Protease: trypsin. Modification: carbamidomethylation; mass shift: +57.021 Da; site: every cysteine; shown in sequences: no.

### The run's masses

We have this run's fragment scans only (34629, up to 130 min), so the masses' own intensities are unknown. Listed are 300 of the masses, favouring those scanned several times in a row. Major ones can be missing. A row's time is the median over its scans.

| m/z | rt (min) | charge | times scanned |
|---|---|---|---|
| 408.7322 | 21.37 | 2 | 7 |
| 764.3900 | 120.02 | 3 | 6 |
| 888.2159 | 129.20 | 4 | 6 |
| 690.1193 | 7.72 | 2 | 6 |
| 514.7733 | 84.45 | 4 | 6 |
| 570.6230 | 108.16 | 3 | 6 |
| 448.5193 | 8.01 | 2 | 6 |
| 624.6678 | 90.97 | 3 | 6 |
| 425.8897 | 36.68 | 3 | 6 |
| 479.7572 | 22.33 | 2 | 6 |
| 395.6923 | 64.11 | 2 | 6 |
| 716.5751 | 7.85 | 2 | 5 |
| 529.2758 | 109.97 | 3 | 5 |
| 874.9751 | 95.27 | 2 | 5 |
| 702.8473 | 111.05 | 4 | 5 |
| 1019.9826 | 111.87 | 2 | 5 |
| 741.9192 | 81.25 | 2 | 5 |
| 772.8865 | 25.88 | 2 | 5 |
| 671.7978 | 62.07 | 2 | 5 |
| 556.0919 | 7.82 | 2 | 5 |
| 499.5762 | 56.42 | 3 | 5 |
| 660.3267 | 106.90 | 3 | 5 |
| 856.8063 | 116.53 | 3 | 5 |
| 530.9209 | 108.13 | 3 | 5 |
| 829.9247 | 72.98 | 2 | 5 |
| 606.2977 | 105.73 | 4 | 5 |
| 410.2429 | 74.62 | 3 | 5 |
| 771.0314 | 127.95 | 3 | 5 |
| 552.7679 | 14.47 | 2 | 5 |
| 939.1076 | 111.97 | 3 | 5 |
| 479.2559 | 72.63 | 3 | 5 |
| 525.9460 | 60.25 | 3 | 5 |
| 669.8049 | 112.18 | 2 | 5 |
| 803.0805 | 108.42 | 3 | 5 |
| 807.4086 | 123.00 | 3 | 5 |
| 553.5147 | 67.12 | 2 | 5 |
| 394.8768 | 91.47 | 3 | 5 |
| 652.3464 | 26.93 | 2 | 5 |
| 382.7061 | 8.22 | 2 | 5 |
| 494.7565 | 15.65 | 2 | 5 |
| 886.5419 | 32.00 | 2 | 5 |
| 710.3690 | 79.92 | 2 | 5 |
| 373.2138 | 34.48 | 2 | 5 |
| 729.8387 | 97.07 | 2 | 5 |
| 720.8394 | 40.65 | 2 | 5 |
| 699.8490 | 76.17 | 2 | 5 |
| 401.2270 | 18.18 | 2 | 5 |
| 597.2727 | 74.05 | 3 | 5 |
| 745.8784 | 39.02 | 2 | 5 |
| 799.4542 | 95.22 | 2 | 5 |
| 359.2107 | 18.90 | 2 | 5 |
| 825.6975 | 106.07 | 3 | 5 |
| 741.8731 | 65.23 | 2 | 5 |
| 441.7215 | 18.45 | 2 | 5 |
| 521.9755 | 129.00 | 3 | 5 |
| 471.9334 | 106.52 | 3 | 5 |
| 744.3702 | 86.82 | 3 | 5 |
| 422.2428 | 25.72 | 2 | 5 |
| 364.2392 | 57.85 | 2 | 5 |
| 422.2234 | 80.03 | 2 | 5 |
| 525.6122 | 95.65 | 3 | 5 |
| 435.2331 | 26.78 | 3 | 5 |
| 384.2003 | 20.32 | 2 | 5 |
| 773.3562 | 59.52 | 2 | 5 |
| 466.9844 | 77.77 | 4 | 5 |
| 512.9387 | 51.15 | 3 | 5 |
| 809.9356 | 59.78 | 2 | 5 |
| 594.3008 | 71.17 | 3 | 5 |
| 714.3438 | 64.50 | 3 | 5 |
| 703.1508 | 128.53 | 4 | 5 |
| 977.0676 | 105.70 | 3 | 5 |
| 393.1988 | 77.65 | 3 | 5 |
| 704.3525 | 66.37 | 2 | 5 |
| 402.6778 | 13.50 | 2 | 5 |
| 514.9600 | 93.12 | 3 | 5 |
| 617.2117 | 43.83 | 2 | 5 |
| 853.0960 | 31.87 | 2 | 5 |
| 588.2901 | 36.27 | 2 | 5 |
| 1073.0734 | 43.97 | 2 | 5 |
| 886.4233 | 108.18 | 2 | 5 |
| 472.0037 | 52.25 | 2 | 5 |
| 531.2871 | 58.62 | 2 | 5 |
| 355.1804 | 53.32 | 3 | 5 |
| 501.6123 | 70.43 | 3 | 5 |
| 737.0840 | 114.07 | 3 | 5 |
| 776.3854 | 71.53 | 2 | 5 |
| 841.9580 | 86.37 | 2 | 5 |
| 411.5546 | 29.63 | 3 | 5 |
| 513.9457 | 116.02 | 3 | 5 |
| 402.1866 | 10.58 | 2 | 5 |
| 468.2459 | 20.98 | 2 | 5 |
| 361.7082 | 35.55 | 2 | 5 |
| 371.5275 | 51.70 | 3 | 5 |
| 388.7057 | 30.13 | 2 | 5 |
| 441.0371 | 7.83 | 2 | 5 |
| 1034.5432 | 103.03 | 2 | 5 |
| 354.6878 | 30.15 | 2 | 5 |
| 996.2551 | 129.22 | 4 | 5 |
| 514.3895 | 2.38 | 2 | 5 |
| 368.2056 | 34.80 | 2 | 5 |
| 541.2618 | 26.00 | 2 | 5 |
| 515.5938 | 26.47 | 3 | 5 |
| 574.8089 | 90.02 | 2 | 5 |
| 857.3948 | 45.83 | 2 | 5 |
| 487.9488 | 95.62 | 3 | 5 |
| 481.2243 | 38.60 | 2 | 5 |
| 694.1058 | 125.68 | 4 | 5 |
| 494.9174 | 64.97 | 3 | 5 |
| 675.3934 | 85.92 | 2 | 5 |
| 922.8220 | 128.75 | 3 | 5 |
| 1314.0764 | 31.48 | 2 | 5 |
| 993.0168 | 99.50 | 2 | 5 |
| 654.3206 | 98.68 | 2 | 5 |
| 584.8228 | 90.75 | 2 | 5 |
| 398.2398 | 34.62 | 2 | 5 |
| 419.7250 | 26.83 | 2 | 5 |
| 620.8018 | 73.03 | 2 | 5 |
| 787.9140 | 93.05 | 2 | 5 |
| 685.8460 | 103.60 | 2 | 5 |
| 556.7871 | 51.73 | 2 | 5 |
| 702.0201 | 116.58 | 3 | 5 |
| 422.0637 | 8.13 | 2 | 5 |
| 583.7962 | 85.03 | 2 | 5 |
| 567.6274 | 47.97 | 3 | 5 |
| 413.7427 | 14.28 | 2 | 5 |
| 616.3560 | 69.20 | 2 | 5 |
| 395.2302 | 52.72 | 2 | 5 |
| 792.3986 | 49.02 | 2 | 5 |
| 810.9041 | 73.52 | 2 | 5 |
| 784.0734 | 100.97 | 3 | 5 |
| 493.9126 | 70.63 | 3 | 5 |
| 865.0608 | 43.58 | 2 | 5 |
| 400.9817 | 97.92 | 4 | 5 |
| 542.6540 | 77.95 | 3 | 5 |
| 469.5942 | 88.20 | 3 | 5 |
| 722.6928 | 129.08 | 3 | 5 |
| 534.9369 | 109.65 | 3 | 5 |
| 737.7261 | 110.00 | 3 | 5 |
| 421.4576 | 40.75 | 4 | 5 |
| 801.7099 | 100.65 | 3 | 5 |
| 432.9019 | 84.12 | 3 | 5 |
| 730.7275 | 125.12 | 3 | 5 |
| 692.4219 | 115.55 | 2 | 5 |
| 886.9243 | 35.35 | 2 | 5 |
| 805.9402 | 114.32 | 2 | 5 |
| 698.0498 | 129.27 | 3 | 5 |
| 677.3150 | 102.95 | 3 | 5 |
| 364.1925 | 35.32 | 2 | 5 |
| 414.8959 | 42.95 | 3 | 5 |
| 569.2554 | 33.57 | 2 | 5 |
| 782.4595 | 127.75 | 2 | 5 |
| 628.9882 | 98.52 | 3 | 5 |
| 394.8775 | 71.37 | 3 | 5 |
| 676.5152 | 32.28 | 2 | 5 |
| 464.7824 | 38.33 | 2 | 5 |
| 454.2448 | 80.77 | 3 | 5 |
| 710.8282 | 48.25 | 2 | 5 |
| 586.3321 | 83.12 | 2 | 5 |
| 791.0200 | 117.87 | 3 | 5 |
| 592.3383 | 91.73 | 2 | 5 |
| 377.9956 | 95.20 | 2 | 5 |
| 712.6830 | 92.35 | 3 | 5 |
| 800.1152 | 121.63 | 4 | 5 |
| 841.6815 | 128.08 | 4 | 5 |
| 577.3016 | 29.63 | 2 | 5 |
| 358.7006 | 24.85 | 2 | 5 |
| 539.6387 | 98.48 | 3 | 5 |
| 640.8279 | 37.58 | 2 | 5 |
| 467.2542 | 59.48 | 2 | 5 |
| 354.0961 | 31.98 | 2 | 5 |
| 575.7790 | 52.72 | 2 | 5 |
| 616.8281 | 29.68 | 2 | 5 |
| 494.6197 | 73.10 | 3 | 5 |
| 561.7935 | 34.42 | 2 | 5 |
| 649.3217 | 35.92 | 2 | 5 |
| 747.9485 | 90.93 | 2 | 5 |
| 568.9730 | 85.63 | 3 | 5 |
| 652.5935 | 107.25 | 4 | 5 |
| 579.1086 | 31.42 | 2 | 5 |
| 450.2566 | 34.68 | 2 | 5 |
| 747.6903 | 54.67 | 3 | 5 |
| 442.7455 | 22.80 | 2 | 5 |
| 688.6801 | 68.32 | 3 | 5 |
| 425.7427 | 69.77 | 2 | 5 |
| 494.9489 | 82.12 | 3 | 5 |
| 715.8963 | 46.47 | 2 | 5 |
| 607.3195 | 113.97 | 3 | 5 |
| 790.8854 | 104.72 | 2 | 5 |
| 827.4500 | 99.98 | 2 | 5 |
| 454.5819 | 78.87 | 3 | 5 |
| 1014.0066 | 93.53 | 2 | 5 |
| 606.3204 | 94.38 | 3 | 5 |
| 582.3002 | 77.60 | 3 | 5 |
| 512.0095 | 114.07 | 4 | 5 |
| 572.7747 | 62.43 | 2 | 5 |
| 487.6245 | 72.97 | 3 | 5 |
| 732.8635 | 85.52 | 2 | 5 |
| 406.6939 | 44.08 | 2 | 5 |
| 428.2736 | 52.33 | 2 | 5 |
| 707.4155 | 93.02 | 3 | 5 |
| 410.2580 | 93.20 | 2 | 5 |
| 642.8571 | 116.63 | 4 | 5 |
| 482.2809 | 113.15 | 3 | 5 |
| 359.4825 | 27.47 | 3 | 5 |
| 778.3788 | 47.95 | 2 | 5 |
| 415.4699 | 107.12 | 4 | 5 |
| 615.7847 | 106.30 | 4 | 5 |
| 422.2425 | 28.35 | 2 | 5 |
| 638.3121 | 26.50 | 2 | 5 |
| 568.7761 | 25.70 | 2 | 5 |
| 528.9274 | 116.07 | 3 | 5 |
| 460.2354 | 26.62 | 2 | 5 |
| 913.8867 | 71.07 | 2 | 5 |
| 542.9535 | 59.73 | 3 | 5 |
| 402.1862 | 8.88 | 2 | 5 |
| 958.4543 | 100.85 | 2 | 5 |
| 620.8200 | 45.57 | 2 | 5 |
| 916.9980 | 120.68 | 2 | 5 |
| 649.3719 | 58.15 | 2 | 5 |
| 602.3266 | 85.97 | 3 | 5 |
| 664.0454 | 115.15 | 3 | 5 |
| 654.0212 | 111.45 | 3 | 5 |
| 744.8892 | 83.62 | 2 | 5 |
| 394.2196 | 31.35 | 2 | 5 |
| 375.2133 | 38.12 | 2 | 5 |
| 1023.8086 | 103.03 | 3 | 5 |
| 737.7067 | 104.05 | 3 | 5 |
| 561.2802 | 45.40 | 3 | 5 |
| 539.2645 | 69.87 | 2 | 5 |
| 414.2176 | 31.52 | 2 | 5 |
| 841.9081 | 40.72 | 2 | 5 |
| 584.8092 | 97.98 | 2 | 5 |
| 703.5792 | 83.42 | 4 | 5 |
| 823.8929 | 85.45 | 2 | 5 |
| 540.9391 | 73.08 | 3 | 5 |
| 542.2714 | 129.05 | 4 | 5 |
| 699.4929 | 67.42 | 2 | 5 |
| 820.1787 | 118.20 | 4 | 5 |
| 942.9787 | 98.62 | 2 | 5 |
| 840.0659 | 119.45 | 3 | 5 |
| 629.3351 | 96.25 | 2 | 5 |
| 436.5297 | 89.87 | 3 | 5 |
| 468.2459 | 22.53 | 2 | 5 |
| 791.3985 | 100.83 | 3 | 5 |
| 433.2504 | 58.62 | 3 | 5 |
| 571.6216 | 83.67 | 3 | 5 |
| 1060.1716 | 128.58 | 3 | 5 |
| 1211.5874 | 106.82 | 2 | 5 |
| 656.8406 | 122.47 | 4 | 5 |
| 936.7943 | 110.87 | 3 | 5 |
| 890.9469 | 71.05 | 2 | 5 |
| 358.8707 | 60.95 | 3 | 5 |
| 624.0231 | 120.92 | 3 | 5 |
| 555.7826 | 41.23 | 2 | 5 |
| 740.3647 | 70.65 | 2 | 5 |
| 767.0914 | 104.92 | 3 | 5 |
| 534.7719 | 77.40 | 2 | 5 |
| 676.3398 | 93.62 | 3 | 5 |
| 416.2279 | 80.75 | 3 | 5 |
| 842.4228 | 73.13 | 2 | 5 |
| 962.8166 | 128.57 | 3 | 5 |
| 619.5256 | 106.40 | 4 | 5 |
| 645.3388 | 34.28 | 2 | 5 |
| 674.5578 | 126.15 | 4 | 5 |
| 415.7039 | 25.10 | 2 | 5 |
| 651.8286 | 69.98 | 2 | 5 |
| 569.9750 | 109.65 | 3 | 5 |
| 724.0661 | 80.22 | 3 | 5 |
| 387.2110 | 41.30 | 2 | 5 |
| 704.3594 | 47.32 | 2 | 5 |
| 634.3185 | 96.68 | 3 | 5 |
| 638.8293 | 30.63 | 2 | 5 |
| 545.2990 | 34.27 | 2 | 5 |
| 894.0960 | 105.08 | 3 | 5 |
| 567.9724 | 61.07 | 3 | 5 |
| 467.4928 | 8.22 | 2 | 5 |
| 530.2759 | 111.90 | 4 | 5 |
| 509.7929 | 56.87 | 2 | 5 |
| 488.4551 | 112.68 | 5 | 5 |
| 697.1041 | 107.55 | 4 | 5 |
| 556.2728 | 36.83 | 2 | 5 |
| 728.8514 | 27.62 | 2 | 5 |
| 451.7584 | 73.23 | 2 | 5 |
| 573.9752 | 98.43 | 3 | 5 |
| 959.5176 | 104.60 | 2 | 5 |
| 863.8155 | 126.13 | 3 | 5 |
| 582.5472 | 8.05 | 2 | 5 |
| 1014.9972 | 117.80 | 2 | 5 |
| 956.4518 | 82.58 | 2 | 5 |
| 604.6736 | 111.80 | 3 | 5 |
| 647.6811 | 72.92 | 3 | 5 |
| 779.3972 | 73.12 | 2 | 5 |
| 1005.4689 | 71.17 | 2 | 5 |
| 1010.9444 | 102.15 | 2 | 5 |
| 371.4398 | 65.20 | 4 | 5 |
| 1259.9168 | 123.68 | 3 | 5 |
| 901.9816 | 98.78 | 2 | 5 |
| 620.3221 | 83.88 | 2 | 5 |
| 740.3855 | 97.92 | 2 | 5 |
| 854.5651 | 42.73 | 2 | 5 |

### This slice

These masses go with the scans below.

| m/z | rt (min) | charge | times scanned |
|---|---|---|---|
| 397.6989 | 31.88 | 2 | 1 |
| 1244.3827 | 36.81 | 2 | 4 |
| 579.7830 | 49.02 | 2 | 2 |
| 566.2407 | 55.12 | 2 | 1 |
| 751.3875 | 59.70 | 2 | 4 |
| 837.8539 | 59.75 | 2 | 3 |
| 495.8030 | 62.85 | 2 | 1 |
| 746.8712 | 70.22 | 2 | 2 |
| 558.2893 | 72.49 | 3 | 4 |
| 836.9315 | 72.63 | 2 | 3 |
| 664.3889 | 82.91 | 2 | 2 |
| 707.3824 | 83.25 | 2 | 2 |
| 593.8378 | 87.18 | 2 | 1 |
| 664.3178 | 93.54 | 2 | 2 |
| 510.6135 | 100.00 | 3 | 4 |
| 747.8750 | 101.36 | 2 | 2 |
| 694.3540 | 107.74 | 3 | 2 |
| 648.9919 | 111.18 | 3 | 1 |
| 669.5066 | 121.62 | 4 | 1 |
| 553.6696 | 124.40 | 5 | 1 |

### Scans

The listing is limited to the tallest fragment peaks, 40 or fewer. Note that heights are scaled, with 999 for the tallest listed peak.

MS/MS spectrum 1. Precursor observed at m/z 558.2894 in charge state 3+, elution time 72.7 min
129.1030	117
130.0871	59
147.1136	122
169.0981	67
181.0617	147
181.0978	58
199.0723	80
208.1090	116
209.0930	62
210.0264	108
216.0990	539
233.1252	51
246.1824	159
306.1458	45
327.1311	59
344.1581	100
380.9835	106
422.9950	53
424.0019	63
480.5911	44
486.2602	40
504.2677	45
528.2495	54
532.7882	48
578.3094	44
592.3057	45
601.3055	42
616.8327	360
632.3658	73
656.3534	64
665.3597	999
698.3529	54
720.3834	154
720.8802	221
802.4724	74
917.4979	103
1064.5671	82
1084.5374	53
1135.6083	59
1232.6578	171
Best match: SQQPPAFDAVKEEVK (0.99)
Peak annotations: 665.3597: y(12)++, 216.0990: b(2), 616.8327: y(11)++, 720.8802: y(13)-NH3++, 1232.6578: y(11), 246.1824: y(2), 720.3834: y(13)-H2O++, 147.1136: y(1), 129.1030: y(1)-H2O, 917.4979: y(8), 344.1581: b(3), 1064.5671: y(9), 199.0723: b(2)-NH3, 802.4724: y(7), 632.3658: y(5), 169.0981: PA internal, 656.3534: y(12)-H2O++, 327.1311: b(3)-NH3, 130.0871: y(1)-NH3, 1135.6083: y(10), 528.2495: PPAFD internal, 532.7882: y(9)++, 504.2677: y(4), 601.3055: PAFDAV internal, 486.2602: y(4)-H2O

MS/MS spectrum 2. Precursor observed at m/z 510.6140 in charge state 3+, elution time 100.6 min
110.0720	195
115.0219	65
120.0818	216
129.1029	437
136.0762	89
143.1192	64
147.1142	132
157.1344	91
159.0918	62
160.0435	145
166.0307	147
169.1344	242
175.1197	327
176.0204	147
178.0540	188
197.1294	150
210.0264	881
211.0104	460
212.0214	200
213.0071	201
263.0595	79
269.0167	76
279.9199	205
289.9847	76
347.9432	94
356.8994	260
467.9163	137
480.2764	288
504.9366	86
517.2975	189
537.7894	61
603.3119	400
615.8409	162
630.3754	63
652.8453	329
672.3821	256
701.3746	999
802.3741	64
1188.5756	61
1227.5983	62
Best match: KPVMDVAPFRVDR (0.99)
Peak annotations: 701.3746: y(12)++, 603.3119: y(10)++, 652.8453: y(11)++, 175.1197: y(1), 480.2764: y(8)++, 120.0818: immonium F, 467.9163: y(12)+++, 504.9366: prec-NH3+++, 537.7894: y(9)++

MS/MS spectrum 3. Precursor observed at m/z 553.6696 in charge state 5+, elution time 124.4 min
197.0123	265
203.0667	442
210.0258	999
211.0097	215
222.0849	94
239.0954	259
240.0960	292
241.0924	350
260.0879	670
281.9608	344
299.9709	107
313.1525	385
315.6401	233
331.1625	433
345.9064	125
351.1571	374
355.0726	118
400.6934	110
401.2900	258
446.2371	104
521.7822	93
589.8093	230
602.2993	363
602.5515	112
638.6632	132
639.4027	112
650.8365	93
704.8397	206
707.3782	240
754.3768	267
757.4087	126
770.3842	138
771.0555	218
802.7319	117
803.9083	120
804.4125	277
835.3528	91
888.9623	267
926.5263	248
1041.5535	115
Best match: SDGVPTYMHAVVVDDHDMGVTHIIR (0.99)
Peak annotations: 260.0879: b(3), 203.0667: b(2), 754.3768: y(13)++, 888.9623: y(16)++, 401.2900: y(3), 926.5263: y(8), 589.8093: y(10)++, 704.8397: y(12)++, 770.3842: y(20)+++, 638.6632: y(17)+++, 803.9083: y(14)++, 802.7319: y(21)+++, 1041.5535: y(9), 639.4027: y(5)

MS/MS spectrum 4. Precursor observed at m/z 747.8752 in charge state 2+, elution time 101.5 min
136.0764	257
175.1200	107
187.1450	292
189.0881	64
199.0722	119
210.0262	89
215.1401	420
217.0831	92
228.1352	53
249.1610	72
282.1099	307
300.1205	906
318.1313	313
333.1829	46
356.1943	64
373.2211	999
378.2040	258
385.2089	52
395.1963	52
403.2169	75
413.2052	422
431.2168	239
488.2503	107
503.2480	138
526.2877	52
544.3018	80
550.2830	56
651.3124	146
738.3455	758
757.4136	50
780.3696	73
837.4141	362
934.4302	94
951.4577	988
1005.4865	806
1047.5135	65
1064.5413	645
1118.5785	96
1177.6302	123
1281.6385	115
Best match: DTTILNVSYDPTR (0.50); alternatively DTTLLNVSYDPTR (0.50)
The sequence fits with Ile and with Leu.
Peak annotations, taking the likeliest candidate: 373.2211: y(3), 951.4577: y(8), 300.1205: b(3)-H2O, 738.3455: y(6), 1064.5413: y(9), 413.2052: b(4)-H2O, 215.1401: TI internal, 837.4141: y(7), 318.1313: b(3), 187.1450: TI-CO internal, 136.0764: immonium Y, 431.2168: b(4), 651.3124: y(5), 1177.6302: y(10), 199.0722: b(2)-H2O, 488.2503: y(4), 175.1200: y(1), 934.4302: y(8)-NH3, 217.0831: b(2), 544.3018: b(5), 1047.5135: y(9)-NH3, 189.0881: a(2), 356.1943: y(3)-NH3, 228.1352: LN internal, 526.2877: b(5)-H2O, 757.4136: b(7)

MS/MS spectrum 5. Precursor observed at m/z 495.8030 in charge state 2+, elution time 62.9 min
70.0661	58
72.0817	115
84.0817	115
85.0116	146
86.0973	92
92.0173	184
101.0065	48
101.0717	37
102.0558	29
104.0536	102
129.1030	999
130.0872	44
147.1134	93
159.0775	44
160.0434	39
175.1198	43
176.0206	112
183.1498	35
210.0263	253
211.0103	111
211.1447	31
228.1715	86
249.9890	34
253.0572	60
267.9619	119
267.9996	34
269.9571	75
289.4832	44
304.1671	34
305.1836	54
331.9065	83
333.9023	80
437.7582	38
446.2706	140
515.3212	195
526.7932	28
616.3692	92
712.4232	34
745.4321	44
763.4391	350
Best match: VKFTPLSAK (0.99)
Peak annotations: 129.1030: y(1)-H2O, 763.4391: y(7), 515.3212: y(5), 446.2706: y(8)++, 84.0817: immonium K-NH3, 72.0817: immonium V, 147.1134: y(1), 616.3692: y(6), 86.0973: immonium L/I, 228.1715: b(2), 70.0661: immonium P, 305.1836: y(3), 745.4321: y(7)-H2O, 130.0872: y(1)-NH3, 437.7582: y(8)-NH3++, 211.1447: b(2)-NH3

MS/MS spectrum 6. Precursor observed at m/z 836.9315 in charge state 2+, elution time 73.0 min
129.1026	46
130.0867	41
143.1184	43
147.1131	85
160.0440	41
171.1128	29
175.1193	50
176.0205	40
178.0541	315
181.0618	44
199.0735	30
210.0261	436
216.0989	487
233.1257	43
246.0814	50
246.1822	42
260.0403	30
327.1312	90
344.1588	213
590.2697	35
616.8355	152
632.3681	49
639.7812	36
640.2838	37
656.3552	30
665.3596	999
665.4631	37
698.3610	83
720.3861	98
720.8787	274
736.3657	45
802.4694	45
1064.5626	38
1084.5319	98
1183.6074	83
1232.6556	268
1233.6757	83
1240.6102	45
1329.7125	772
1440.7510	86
Same neutral mass as scan 1, in a different charge state and at about the same time. Recurring here: scan 1's y(1), y(2), y(5), y(7), y(9), y(11), y(11)++ and y(12)++.
Best match: SQQPPAFDAVKEEVK (0.99)
Peak annotations: 665.3596: y(12)++, 1329.7125: y(12), 216.0989: b(2), 720.8787: y(13)-NH3++, 1232.6556: y(11), 344.1588: b(3), 616.8355: y(11)++, 720.3861: y(13)-H2O++, 327.1312: b(3)-NH3, 1440.7510: y(13)-NH3, 147.1131: y(1), 632.3681: y(5), 129.1026: y(1)-H2O, 802.4694: y(7), 143.1184: AV-CO internal, 246.1822: y(2), 130.0867: y(1)-NH3, 1064.5626: y(9), 199.0735: b(2)-NH3, 656.3552: y(12)-H2O++, 171.1128: AV internal

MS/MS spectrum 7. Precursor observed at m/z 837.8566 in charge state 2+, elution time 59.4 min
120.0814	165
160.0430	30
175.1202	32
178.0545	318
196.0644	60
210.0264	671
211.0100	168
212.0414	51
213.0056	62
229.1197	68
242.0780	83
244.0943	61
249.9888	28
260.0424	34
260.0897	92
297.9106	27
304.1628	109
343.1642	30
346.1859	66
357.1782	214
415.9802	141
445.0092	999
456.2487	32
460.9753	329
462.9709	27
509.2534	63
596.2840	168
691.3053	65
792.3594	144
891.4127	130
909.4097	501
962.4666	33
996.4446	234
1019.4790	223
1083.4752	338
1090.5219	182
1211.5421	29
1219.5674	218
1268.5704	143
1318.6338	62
Best match: GSDFGQSSPTDSYGGGR (0.99)
Peak annotations: 909.4097: y(9), 1083.4752: y(11), 996.4446: y(10), 596.2840: y(6), 120.0814: immonium F, 1268.5704: y(13), 891.4127: y(9)-H2O, 260.0897: b(3), 242.0780: b(3)-H2O, 346.1859: y(4), 509.2534: y(5), 175.1202: y(1), 1211.5421: y(12)

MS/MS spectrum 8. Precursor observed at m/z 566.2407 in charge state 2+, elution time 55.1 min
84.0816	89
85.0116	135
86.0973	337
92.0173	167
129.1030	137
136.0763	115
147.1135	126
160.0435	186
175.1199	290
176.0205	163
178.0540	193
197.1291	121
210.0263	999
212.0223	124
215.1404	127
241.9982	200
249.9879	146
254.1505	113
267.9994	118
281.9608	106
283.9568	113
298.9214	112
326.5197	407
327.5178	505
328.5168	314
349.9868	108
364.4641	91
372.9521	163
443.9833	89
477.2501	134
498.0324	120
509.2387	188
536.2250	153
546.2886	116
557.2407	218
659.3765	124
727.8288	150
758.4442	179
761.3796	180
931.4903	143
Best match: none found

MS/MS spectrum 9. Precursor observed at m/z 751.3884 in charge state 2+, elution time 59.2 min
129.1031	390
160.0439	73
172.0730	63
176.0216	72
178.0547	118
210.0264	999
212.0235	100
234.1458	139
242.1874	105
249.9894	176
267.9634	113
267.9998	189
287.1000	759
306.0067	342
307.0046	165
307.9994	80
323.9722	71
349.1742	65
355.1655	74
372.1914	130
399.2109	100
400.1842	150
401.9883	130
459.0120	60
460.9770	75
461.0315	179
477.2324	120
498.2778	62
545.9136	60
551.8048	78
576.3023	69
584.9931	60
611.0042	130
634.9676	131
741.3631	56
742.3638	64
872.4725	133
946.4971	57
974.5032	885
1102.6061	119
Best match: GNDLKPAMVVQDSK (0.99)
Peak annotations: 974.5032: y(9), 287.1000: b(3), 129.1031: y(1)-H2O, 400.1842: b(4), 234.1458: y(2), 372.1914: a(4), 477.2324: y(4), 1102.6061: y(10), 399.2109: PAMV internal, 551.8048: y(10)++, 576.3023: y(5), 349.1742: y(3), 172.0730: b(2), 498.2778: PAMVV internal

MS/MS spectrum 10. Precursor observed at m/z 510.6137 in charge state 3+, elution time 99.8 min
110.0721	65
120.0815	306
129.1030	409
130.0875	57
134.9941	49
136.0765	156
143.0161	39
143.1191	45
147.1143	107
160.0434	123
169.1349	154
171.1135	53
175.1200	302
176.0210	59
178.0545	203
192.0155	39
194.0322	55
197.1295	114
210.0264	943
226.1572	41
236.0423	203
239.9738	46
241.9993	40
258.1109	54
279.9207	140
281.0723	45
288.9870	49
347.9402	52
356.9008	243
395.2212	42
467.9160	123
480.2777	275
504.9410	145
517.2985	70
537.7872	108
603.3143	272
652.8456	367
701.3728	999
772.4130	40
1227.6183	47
The same precursor as scan 2. Shared peaks include scan 2's y(1), y(8)++, y(9)++, y(10)++, y(11)++, y(12)++ and y(12)+++.
Best match: KPVMDVAPFRVDR (0.99)
Peak annotations: 701.3728: y(12)++, 652.8456: y(11)++, 120.0815: immonium F, 175.1200: y(1), 480.2777: y(8)++, 603.3143: y(10)++, 169.1349: PV-CO internal, 504.9410: prec-NH3+++, 467.9160: y(12)+++, 197.1295: PV internal, 537.7872: y(9)++, 171.1135: VA internal, 143.1191: VA-CO internal, 395.2212: y(6)++, 226.1572: b(2), 772.4130: y(6)-NH3

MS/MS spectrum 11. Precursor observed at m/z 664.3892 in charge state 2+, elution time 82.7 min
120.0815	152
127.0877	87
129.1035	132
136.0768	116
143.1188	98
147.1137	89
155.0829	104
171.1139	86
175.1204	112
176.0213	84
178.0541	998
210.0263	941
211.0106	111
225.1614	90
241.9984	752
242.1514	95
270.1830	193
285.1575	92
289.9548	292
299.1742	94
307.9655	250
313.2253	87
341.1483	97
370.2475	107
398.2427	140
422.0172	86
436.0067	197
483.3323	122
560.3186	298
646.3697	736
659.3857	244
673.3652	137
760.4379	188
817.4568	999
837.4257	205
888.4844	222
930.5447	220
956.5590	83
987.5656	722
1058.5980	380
Best match: VGIAGLGTVGASVAR (0.99)
Peak annotations: 817.4568: y(9), 987.5656: y(11), 1058.5980: y(12), 560.3186: y(6), 659.3857: y(7), 930.5447: y(10), 270.1830: b(3), 760.4379: y(8), 398.2427: b(5), 129.1035: a(2), 175.1204: y(1), 370.2475: a(5), 242.1514: GIA internal, 299.1742: GIAG internal

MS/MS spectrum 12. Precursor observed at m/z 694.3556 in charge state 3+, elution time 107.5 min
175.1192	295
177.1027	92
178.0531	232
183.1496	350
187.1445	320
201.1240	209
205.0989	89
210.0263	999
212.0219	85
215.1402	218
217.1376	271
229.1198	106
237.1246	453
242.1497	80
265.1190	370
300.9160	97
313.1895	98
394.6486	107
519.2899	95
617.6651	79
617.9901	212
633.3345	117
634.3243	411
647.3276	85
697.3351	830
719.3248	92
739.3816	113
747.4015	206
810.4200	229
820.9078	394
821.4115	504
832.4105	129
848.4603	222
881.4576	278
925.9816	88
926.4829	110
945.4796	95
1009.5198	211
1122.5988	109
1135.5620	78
Best match: KQAMEMLLTGETIDATTAR selected as M+1 (0.90)
Peak annotations: 634.3243: y(6), 175.1192: y(1), 848.4603: y(8), 747.4015: y(7), 832.4105: b(7), 519.2899: y(5), 719.3248: b(6), 1135.5620: y(11)

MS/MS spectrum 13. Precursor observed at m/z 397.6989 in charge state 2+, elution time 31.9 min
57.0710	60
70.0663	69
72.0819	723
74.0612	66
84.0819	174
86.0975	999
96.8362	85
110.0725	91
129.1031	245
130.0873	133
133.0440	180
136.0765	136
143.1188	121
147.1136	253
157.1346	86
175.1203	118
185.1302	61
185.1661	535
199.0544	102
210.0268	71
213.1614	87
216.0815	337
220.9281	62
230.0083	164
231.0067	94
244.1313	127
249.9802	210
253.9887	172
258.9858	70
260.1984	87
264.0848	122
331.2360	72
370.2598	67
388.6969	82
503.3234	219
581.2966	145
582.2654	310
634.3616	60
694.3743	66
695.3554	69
Best match: CMTAALK (0.99)
Peak annotations: 86.0975: immonium L/I, 147.1136: y(1), 129.1031: y(1)-H2O, 503.3234: y(5), 133.0440: a(1), 84.0819: immonium K-NH3, 130.0873: y(1)-NH3, 244.1313: TAA internal, 264.0848: a(2), 260.1984: y(2), 388.6969: prec-H2O++, 331.2360: y(3), 74.0612: immonium T, 634.3616: y(6)

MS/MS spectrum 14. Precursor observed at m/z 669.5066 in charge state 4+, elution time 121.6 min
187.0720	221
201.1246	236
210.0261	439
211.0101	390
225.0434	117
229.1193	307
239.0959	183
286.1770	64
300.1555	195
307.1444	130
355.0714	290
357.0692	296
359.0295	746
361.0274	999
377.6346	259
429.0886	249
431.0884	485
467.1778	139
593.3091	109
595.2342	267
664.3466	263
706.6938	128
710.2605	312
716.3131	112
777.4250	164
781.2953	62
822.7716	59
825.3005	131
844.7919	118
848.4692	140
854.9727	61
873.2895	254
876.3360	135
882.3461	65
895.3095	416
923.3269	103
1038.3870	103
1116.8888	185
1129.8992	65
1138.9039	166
Best match: not identified

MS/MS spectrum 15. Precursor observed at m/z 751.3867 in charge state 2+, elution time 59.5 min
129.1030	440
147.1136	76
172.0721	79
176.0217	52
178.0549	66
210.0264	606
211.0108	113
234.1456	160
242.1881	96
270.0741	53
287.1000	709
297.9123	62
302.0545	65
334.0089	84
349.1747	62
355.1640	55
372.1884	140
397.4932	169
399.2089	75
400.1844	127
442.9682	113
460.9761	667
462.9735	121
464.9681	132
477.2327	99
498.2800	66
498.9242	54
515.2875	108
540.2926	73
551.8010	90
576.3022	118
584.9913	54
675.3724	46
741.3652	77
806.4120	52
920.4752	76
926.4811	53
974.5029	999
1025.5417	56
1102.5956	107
The same precursor as scan 9 and at about the same time. The peaks in common include that scan's b(4), y(2), y(3), y(4), y(5), y(9), y(10) and y(10)++.
Best match: GNDLKPAMVVQDSK (0.99)
Peak annotations: 974.5029: y(9), 287.1000: b(3), 129.1030: y(1)-H2O, 234.1456: y(2), 372.1884: a(4), 400.1844: b(4), 576.3022: y(5), 1102.5956: y(10), 477.2327: y(4), 242.1881: LK internal, 551.8010: y(10)++, 172.0721: b(2), 147.1136: y(1), 399.2089: PAMV internal, 498.2800: PAMVV internal, 349.1747: y(3), 1025.5417: b(10), 270.0741: b(3)-NH3, 926.4811: b(9), 806.4120: y(7), 675.3724: y(6)

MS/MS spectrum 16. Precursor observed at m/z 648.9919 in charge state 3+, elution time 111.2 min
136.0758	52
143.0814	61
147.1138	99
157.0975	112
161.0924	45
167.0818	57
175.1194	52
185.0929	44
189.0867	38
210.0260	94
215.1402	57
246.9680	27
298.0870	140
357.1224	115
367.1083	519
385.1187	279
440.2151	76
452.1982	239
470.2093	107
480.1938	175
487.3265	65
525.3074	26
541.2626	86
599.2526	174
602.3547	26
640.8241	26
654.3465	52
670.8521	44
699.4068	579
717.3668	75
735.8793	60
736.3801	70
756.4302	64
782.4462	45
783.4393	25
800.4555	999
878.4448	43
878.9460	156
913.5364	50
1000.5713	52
Best match: not identified

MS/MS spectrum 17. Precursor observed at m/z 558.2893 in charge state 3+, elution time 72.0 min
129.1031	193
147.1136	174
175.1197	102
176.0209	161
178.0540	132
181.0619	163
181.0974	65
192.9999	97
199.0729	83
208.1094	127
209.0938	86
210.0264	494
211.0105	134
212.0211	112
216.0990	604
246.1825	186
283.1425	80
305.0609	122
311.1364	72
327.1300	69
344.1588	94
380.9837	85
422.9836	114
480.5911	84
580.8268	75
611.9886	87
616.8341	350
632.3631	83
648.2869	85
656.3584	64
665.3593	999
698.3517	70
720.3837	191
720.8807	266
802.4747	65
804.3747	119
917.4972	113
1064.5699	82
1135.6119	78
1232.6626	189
The same precursor as scan 1. Recurring here: that scan's y(5), y(7), y(8), y(9), y(10), y(11), y(11)++ and y(12)++.
Best match: SQQPPAFDAVKEEVK (0.99)
Peak annotations: 665.3593: y(12)++, 216.0990: b(2), 616.8341: y(11)++, 720.8807: y(13)-NH3++, 129.1031: y(1)-H2O, 720.3837: y(13)-H2O++, 1232.6626: y(11), 246.1825: y(2), 147.1136: y(1), 917.4972: y(8), 344.1588: b(3), 199.0729: b(2)-NH3, 632.3631: y(5), 1064.5699: y(9), 1135.6119: y(10), 327.1300: b(3)-NH3, 802.4747: y(7), 656.3584: y(12)-H2O++

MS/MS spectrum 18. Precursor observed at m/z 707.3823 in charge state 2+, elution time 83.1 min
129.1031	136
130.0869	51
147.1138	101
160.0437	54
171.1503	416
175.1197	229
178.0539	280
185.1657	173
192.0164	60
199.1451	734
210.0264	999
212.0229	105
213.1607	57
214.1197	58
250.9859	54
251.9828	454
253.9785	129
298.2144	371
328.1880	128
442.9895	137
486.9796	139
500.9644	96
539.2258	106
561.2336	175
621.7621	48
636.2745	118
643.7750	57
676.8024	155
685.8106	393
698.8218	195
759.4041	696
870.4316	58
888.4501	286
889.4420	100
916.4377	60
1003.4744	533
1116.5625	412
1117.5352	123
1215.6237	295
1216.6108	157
Best match: VVVLDEPTSALDR (0.99)
Peak annotations: 199.1451: b(2), 759.4041: y(7), 1003.4744: y(9), 171.1503: a(2), 1116.5625: y(10), 298.2144: b(3), 1215.6237: y(11), 888.4501: y(8), 175.1197: y(1), 185.1657: VL-CO internal, 328.1880: VLD internal, 870.4316: y(8)-H2O, 213.1607: VL internal

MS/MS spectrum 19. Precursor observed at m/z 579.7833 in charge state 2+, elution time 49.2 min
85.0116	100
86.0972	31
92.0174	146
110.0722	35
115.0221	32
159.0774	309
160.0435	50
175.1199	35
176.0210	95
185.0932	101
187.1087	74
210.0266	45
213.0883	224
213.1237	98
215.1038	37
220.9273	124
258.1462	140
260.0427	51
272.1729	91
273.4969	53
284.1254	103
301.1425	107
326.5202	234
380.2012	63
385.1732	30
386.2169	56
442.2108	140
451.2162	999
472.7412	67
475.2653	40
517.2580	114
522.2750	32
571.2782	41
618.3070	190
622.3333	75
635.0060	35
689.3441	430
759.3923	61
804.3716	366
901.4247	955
Best match: TGVPDATMNPR (0.99)
Peak annotations: 451.2162: y(8)++, 901.4247: y(8), 689.3441: y(6), 804.3716: y(7), 159.0774: b(2), 213.0883: PD internal, 618.3070: y(5), 258.1462: b(3), 442.2108: y(8)-H2O++, 517.2580: y(4), 301.1425: y(5)-NH3++, 284.1254: PDA internal, 185.0932: PD-CO internal, 272.1729: y(2), 386.2169: y(3), 571.2782: prec-NH3++, 175.1199: y(1), 385.1732: PDAT internal

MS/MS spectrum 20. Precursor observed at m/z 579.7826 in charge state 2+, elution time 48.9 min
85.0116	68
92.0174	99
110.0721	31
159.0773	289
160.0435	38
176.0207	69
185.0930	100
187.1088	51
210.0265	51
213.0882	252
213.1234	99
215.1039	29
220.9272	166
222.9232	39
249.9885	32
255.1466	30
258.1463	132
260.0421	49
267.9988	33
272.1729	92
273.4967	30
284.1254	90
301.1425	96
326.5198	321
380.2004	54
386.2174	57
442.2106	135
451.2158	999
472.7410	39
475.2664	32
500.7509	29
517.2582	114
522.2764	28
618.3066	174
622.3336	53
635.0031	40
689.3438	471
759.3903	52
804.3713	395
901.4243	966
The same precursor as scan 19 and at about the same time. The peaks in common include that scan's y(2), y(3), y(4), y(5), y(6), y(7), y(8) and y(8)++.
Best match: TGVPDATMNPR (0.99)
Peak annotations: 451.2158: y(8)++, 901.4243: y(8), 689.3438: y(6), 804.3713: y(7), 159.0773: b(2), 213.0882: PD internal, 618.3066: y(5), 442.2106: y(8)-H2O++, 258.1463: b(3), 517.2582: y(4), 185.0930: PD-CO internal, 301.1425: y(5)-NH3++, 272.1729: y(2), 284.1254: PDA internal, 386.2174: y(3), 255.1466: y(2)-NH3, 500.7509: y(9)++

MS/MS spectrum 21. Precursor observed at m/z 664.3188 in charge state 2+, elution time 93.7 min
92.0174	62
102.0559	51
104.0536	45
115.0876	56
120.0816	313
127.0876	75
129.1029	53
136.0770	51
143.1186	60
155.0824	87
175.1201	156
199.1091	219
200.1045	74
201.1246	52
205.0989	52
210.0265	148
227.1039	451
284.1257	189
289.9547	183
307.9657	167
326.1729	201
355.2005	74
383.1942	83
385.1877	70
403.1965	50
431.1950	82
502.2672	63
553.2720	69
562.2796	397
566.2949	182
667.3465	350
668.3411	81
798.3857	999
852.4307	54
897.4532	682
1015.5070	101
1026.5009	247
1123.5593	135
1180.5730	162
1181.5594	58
Best match: FGPEVMTYVER (0.99)
Peak annotations: 798.3857: y(6), 897.4532: y(7), 227.1039: PE internal, 562.2796: y(9)++, 667.3465: y(5), 120.0816: immonium F, 1026.5009: y(8), 199.1091: PE-CO internal, 326.1729: PEV internal, 284.1257: GPE internal, 566.2949: y(4), 1180.5730: y(10), 175.1201: y(1), 1123.5593: y(9), 155.0824: GP internal, 383.1942: GPEV internal, 431.1950: b(4), 127.0876: GP-CO internal, 553.2720: y(9)-H2O++, 205.0989: b(2), 102.0559: immonium E, 136.0770: immonium Y, 104.0536: immonium M

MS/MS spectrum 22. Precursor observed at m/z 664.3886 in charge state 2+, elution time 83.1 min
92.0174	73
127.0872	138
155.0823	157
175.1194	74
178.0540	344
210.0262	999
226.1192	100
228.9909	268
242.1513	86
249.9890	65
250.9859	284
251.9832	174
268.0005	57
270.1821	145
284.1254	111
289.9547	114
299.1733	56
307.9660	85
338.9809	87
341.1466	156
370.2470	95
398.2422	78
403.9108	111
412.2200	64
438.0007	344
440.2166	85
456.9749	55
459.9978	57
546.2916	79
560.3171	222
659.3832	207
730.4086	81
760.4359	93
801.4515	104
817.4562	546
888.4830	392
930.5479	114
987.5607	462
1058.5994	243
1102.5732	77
The same precursor as scan 11 and at about the same time. Recurring here: scan 11's y(1), y(6), y(7), y(8), y(9), y(10), y(11) and y(12).
Best match: VGIAGLGTVGASVAR (0.99)
Peak annotations: 817.4562: y(9), 987.5607: y(11), 1058.5994: y(12), 560.3171: y(6), 659.3832: y(7), 270.1821: b(3), 930.5479: y(10), 370.2470: a(5), 760.4359: y(8), 242.1513: GIA internal, 398.2422: b(5), 175.1194: y(1), 299.1733: GIAG internal
Likely co-fragmented peptide: GPADVSAAIEQAAK, 2+, precursor 664.35. Ions: 155.0823: b(2), 226.1192: b(3), 341.1466: b(4), 440.2166: b(5), 546.2916: y(5), 730.4086: y(7), 801.4515: y(8), 888.4830: y(9), 1102.5732: y(11)

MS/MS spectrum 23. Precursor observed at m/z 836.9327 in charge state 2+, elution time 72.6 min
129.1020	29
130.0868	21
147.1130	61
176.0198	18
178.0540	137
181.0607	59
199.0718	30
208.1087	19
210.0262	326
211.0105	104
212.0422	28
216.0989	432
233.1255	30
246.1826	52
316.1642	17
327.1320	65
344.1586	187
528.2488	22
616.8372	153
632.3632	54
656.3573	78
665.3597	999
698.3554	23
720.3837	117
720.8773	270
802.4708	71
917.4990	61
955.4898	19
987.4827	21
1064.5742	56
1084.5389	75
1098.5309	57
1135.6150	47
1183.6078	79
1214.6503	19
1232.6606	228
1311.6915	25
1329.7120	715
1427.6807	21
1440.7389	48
The same precursor as scan 6 and at about the same time. Shared peaks include scan 6's y(2), y(5), y(7), y(9), y(11), y(11)++, y(12) and y(12)++.
Best match: SQQPPAFDAVKEEVK (0.99)
Peak annotations: 665.3597: y(12)++, 1329.7120: y(12), 216.0989: b(2), 720.8773: y(13)-NH3++, 1232.6606: y(11), 344.1586: b(3), 616.8372: y(11)++, 720.3837: y(13)-H2O++, 656.3573: y(12)-H2O++, 802.4708: y(7), 327.1320: b(3)-NH3, 917.4990: y(8), 147.1130: y(1), 1064.5742: y(9), 632.3632: y(5), 246.1826: y(2), 1440.7389: y(13)-NH3, 1135.6150: y(10), 199.0718: b(2)-NH3, 129.1020: y(1)-H2O, 1311.6915: y(12)-H2O, 528.2488: PPAFD internal, 130.0868: y(1)-NH3, 1427.6807: b(13), 1214.6503: y(11)-H2O, 316.1642: a(3)

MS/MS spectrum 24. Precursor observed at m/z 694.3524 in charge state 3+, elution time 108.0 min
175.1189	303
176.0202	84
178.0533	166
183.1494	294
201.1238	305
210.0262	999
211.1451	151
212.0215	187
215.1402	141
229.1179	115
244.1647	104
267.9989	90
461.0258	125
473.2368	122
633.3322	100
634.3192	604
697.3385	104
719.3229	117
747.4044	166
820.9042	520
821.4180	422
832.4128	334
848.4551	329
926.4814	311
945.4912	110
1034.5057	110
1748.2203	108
Best match: KQAMEMLLTGETIDATTAR selected as M+1 (0.90)
Peak annotations: 634.3192: y(6), 832.4128: b(7), 848.4551: y(8), 175.1189: y(1), 747.4044: y(7), 719.3229: b(6), 945.4912: b(8), 1034.5057: y(10)

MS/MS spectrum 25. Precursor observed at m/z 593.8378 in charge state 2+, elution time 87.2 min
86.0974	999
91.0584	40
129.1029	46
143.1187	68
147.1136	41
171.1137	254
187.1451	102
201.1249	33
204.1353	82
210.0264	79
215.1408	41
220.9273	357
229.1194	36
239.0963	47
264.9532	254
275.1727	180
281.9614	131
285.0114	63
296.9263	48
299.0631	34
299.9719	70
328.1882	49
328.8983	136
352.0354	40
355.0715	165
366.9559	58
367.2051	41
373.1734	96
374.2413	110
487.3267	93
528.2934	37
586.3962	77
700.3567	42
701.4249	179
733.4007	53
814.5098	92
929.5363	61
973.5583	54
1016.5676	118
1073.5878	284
Best match: IGSDIDVLVAGK (0.99)
Peak annotations: 86.0974: immonium L/I, 1073.5878: y(11), 171.1137: b(2), 275.1727: y(3), 701.4249: y(7), 1016.5676: y(10), 374.2413: y(4), 373.1734: b(4), 487.3267: y(5), 814.5098: y(8), 204.1353: y(2), 586.3962: y(6), 143.1187: a(2), 929.5363: y(9), 328.1882: IDV internal, 129.1029: y(1)-H2O, 700.3567: b(7), 147.1136: y(1), 528.2934: y(11)-H2O++, 229.1194: DI internal, 201.1249: DI-CO internal

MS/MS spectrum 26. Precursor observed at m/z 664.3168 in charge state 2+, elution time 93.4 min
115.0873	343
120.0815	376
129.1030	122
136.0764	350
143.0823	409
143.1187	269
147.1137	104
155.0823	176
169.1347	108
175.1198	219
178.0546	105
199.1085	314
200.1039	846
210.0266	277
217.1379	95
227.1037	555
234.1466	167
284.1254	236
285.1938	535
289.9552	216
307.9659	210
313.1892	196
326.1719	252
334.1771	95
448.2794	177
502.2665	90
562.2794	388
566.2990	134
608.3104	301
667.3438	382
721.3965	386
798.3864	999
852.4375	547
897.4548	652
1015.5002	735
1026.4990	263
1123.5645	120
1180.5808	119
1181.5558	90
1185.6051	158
Same precursor as scan 21 and at about the same time. The peaks in common include scan 21's y(4), y(5), y(6), y(7), y(8), y(9), y(9)++ and y(10).
Best match: FGPEVMTYVER (0.90)
Peak annotations: 798.3864: y(6), 897.4548: y(7), 562.2794: y(9)++, 667.3438: y(5), 120.0815: immonium F, 136.0764: immonium Y, 1026.4990: y(8), 326.1719: PEV internal, 284.1254: GPE internal, 175.1198: y(1), 566.2990: y(4), 1123.5645: y(9), 1180.5808: y(10), 334.1771: y(5)++
Likely co-fragmented peptide: AAGLYMICTISK, 2+, precursor 664.34. Ions: 143.0823: b(2), 147.1137: y(1), 200.1039: b(3), 234.1466: y(2), 313.1892: b(4), 448.2794: y(4), 608.3104: y(5), 721.3965: y(6), 852.4375: y(7), 1015.5002: y(8), 1185.6051: y(10)

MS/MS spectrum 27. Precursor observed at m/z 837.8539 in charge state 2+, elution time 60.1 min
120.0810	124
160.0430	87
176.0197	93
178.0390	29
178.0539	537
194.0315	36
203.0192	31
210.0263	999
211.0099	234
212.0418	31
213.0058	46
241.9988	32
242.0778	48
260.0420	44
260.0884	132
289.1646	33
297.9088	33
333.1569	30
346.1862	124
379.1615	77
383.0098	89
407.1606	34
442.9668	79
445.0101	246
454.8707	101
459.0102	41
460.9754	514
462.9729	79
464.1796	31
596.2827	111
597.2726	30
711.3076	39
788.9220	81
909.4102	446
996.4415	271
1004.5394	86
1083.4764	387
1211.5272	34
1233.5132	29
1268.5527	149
Same precursor as scan 7. The peaks in common include that scan's b(3), y(4), y(6), y(9), y(10), y(11), y(12) and y(13).
Best match: GSDFGQSSPTDSYGGGR (0.99)
Peak annotations: 909.4102: y(9), 1083.4764: y(11), 996.4415: y(10), 1268.5527: y(13), 260.0884: b(3), 120.0810: immonium F, 346.1862: y(4), 596.2827: y(6), 379.1615: a(4), 242.0778: b(3)-H2O, 711.3076: y(7), 1211.5272: y(12), 407.1606: b(4), 289.1646: y(3), 464.1796: b(5), 333.1569: FGQ internal, 597.2726: y(12)-H2O++

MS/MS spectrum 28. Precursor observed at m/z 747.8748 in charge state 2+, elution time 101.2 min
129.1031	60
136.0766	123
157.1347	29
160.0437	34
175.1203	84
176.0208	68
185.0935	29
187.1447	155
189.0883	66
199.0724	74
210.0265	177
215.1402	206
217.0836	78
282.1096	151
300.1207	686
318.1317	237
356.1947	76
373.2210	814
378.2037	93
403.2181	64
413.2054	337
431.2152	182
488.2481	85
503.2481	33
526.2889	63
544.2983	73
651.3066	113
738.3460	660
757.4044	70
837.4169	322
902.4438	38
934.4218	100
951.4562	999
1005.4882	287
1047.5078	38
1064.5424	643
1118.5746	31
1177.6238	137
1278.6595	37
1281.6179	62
Best match: DTTILNVSYDPTR (0.50); alternatively DTTLLNVSYDPTR (0.50)
The sequence fits with Ile and with Leu.
Peak annotations, taking the likeliest candidate: 951.4562: y(8), 373.2210: y(3), 300.1207: b(3)-H2O, 738.3460: y(6), 1064.5424: y(9), 413.2054: b(4)-H2O, 837.4169: y(7), 318.1317: b(3), 215.1402: TI internal, 431.2152: b(4), 187.1447: TI-CO internal, 1177.6238: y(10), 136.0766: immonium Y, 651.3066: y(5), 934.4218: y(8)-NH3, 488.2481: y(4), 175.1203: y(1), 217.0836: b(2), 356.1947: y(3)-NH3, 199.0724: b(2)-H2O, 544.2983: b(5), 757.4044: b(7), 189.0883: a(2), 403.2181: a(4), 526.2889: b(5)-H2O, 1047.5078: y(9)-NH3, 1278.6595: y(11)

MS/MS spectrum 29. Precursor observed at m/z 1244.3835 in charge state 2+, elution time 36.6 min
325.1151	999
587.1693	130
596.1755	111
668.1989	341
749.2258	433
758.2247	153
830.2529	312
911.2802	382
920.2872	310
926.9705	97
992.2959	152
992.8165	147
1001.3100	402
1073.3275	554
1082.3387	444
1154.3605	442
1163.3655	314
Best match: unknown

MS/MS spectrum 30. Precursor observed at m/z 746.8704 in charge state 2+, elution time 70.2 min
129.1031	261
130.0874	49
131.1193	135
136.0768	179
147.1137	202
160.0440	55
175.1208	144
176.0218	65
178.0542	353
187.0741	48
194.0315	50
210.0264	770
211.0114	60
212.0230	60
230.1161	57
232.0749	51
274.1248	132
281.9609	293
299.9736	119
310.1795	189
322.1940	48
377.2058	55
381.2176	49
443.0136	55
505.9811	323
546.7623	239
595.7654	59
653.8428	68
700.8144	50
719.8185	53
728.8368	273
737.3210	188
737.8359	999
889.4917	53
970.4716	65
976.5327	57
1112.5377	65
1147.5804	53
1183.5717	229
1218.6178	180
Best match: GEAAQIREDAAAYK (0.75)
Peak annotations: 129.1031: y(1)-H2O, 1183.5717: b(12), 147.1137: y(1), 310.1795: y(2), 1218.6178: y(11)-NH3, 136.0768: immonium Y, 653.8428: y(12)++, 970.4716: b(9), 1112.5377: b(11), 230.1161: a(3), 1147.5804: y(10)-NH3, 130.0874: y(1)-NH3, 381.2176: y(3), 187.0741: b(2)

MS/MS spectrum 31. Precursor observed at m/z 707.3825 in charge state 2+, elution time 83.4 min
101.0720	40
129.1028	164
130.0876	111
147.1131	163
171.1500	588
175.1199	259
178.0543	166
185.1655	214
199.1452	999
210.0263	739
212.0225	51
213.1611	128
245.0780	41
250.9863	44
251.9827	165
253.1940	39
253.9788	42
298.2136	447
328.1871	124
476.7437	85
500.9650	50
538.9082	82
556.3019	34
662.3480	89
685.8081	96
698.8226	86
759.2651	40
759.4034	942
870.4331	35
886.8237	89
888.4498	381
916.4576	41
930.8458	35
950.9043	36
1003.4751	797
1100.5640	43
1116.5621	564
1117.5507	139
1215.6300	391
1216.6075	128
Same precursor as scan 18 and at about the same time. Shared peaks include scan 18's b(2), b(3), y(1), y(7), y(8), y(9), y(10) and y(11).
Best match: VVVLDEPTSALDR (0.99)
Peak annotations: 199.1452: b(2), 759.4034: y(7), 1003.4751: y(9), 171.1500: a(2), 1116.5621: y(10), 298.2136: b(3), 1215.6300: y(11), 888.4498: y(8), 175.1199: y(1), 185.1655: VL-CO internal, 213.1611: VL internal, 328.1871: VLD internal, 662.3480: y(6), 245.0780: DE internal, 870.4331: y(8)-H2O

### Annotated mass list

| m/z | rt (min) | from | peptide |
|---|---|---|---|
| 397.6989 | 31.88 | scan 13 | CMTAALK |
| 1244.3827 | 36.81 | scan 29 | no label |
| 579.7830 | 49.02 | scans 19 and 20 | TGVPDATMNPR |
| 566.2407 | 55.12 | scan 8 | no label |
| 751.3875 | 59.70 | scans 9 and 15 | GNDLKPAMVVQDSK |
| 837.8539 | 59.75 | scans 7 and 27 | GSDFGQSSPTDSYGGGR |
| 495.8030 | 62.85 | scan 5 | VKFTPLSAK |
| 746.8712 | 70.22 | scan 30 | GEAAQIREDAAAYK (uncertain) |
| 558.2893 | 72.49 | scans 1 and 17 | SQQPPAFDAVKEEVK |
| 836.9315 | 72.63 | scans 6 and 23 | SQQPPAFDAVKEEVK |
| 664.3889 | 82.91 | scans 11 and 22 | VGIAGLGTVGASVAR |
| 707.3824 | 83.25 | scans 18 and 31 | VVVLDEPTSALDR |
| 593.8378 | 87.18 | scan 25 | IGSDIDVLVAGK |
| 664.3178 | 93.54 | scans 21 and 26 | FGPEVMTYVER |
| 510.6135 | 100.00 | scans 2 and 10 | KPVMDVAPFRVDR |
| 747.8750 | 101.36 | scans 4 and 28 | DTTILNVSYDPTR (I or L uncertain) |
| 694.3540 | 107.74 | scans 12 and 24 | KQAMEMLLTGETIDATTAR selected as M+1 |
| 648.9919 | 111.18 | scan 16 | no label |
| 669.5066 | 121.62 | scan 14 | no label |
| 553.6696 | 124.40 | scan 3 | SDGVPTYMHAVVVDDHDMGVTHIIR |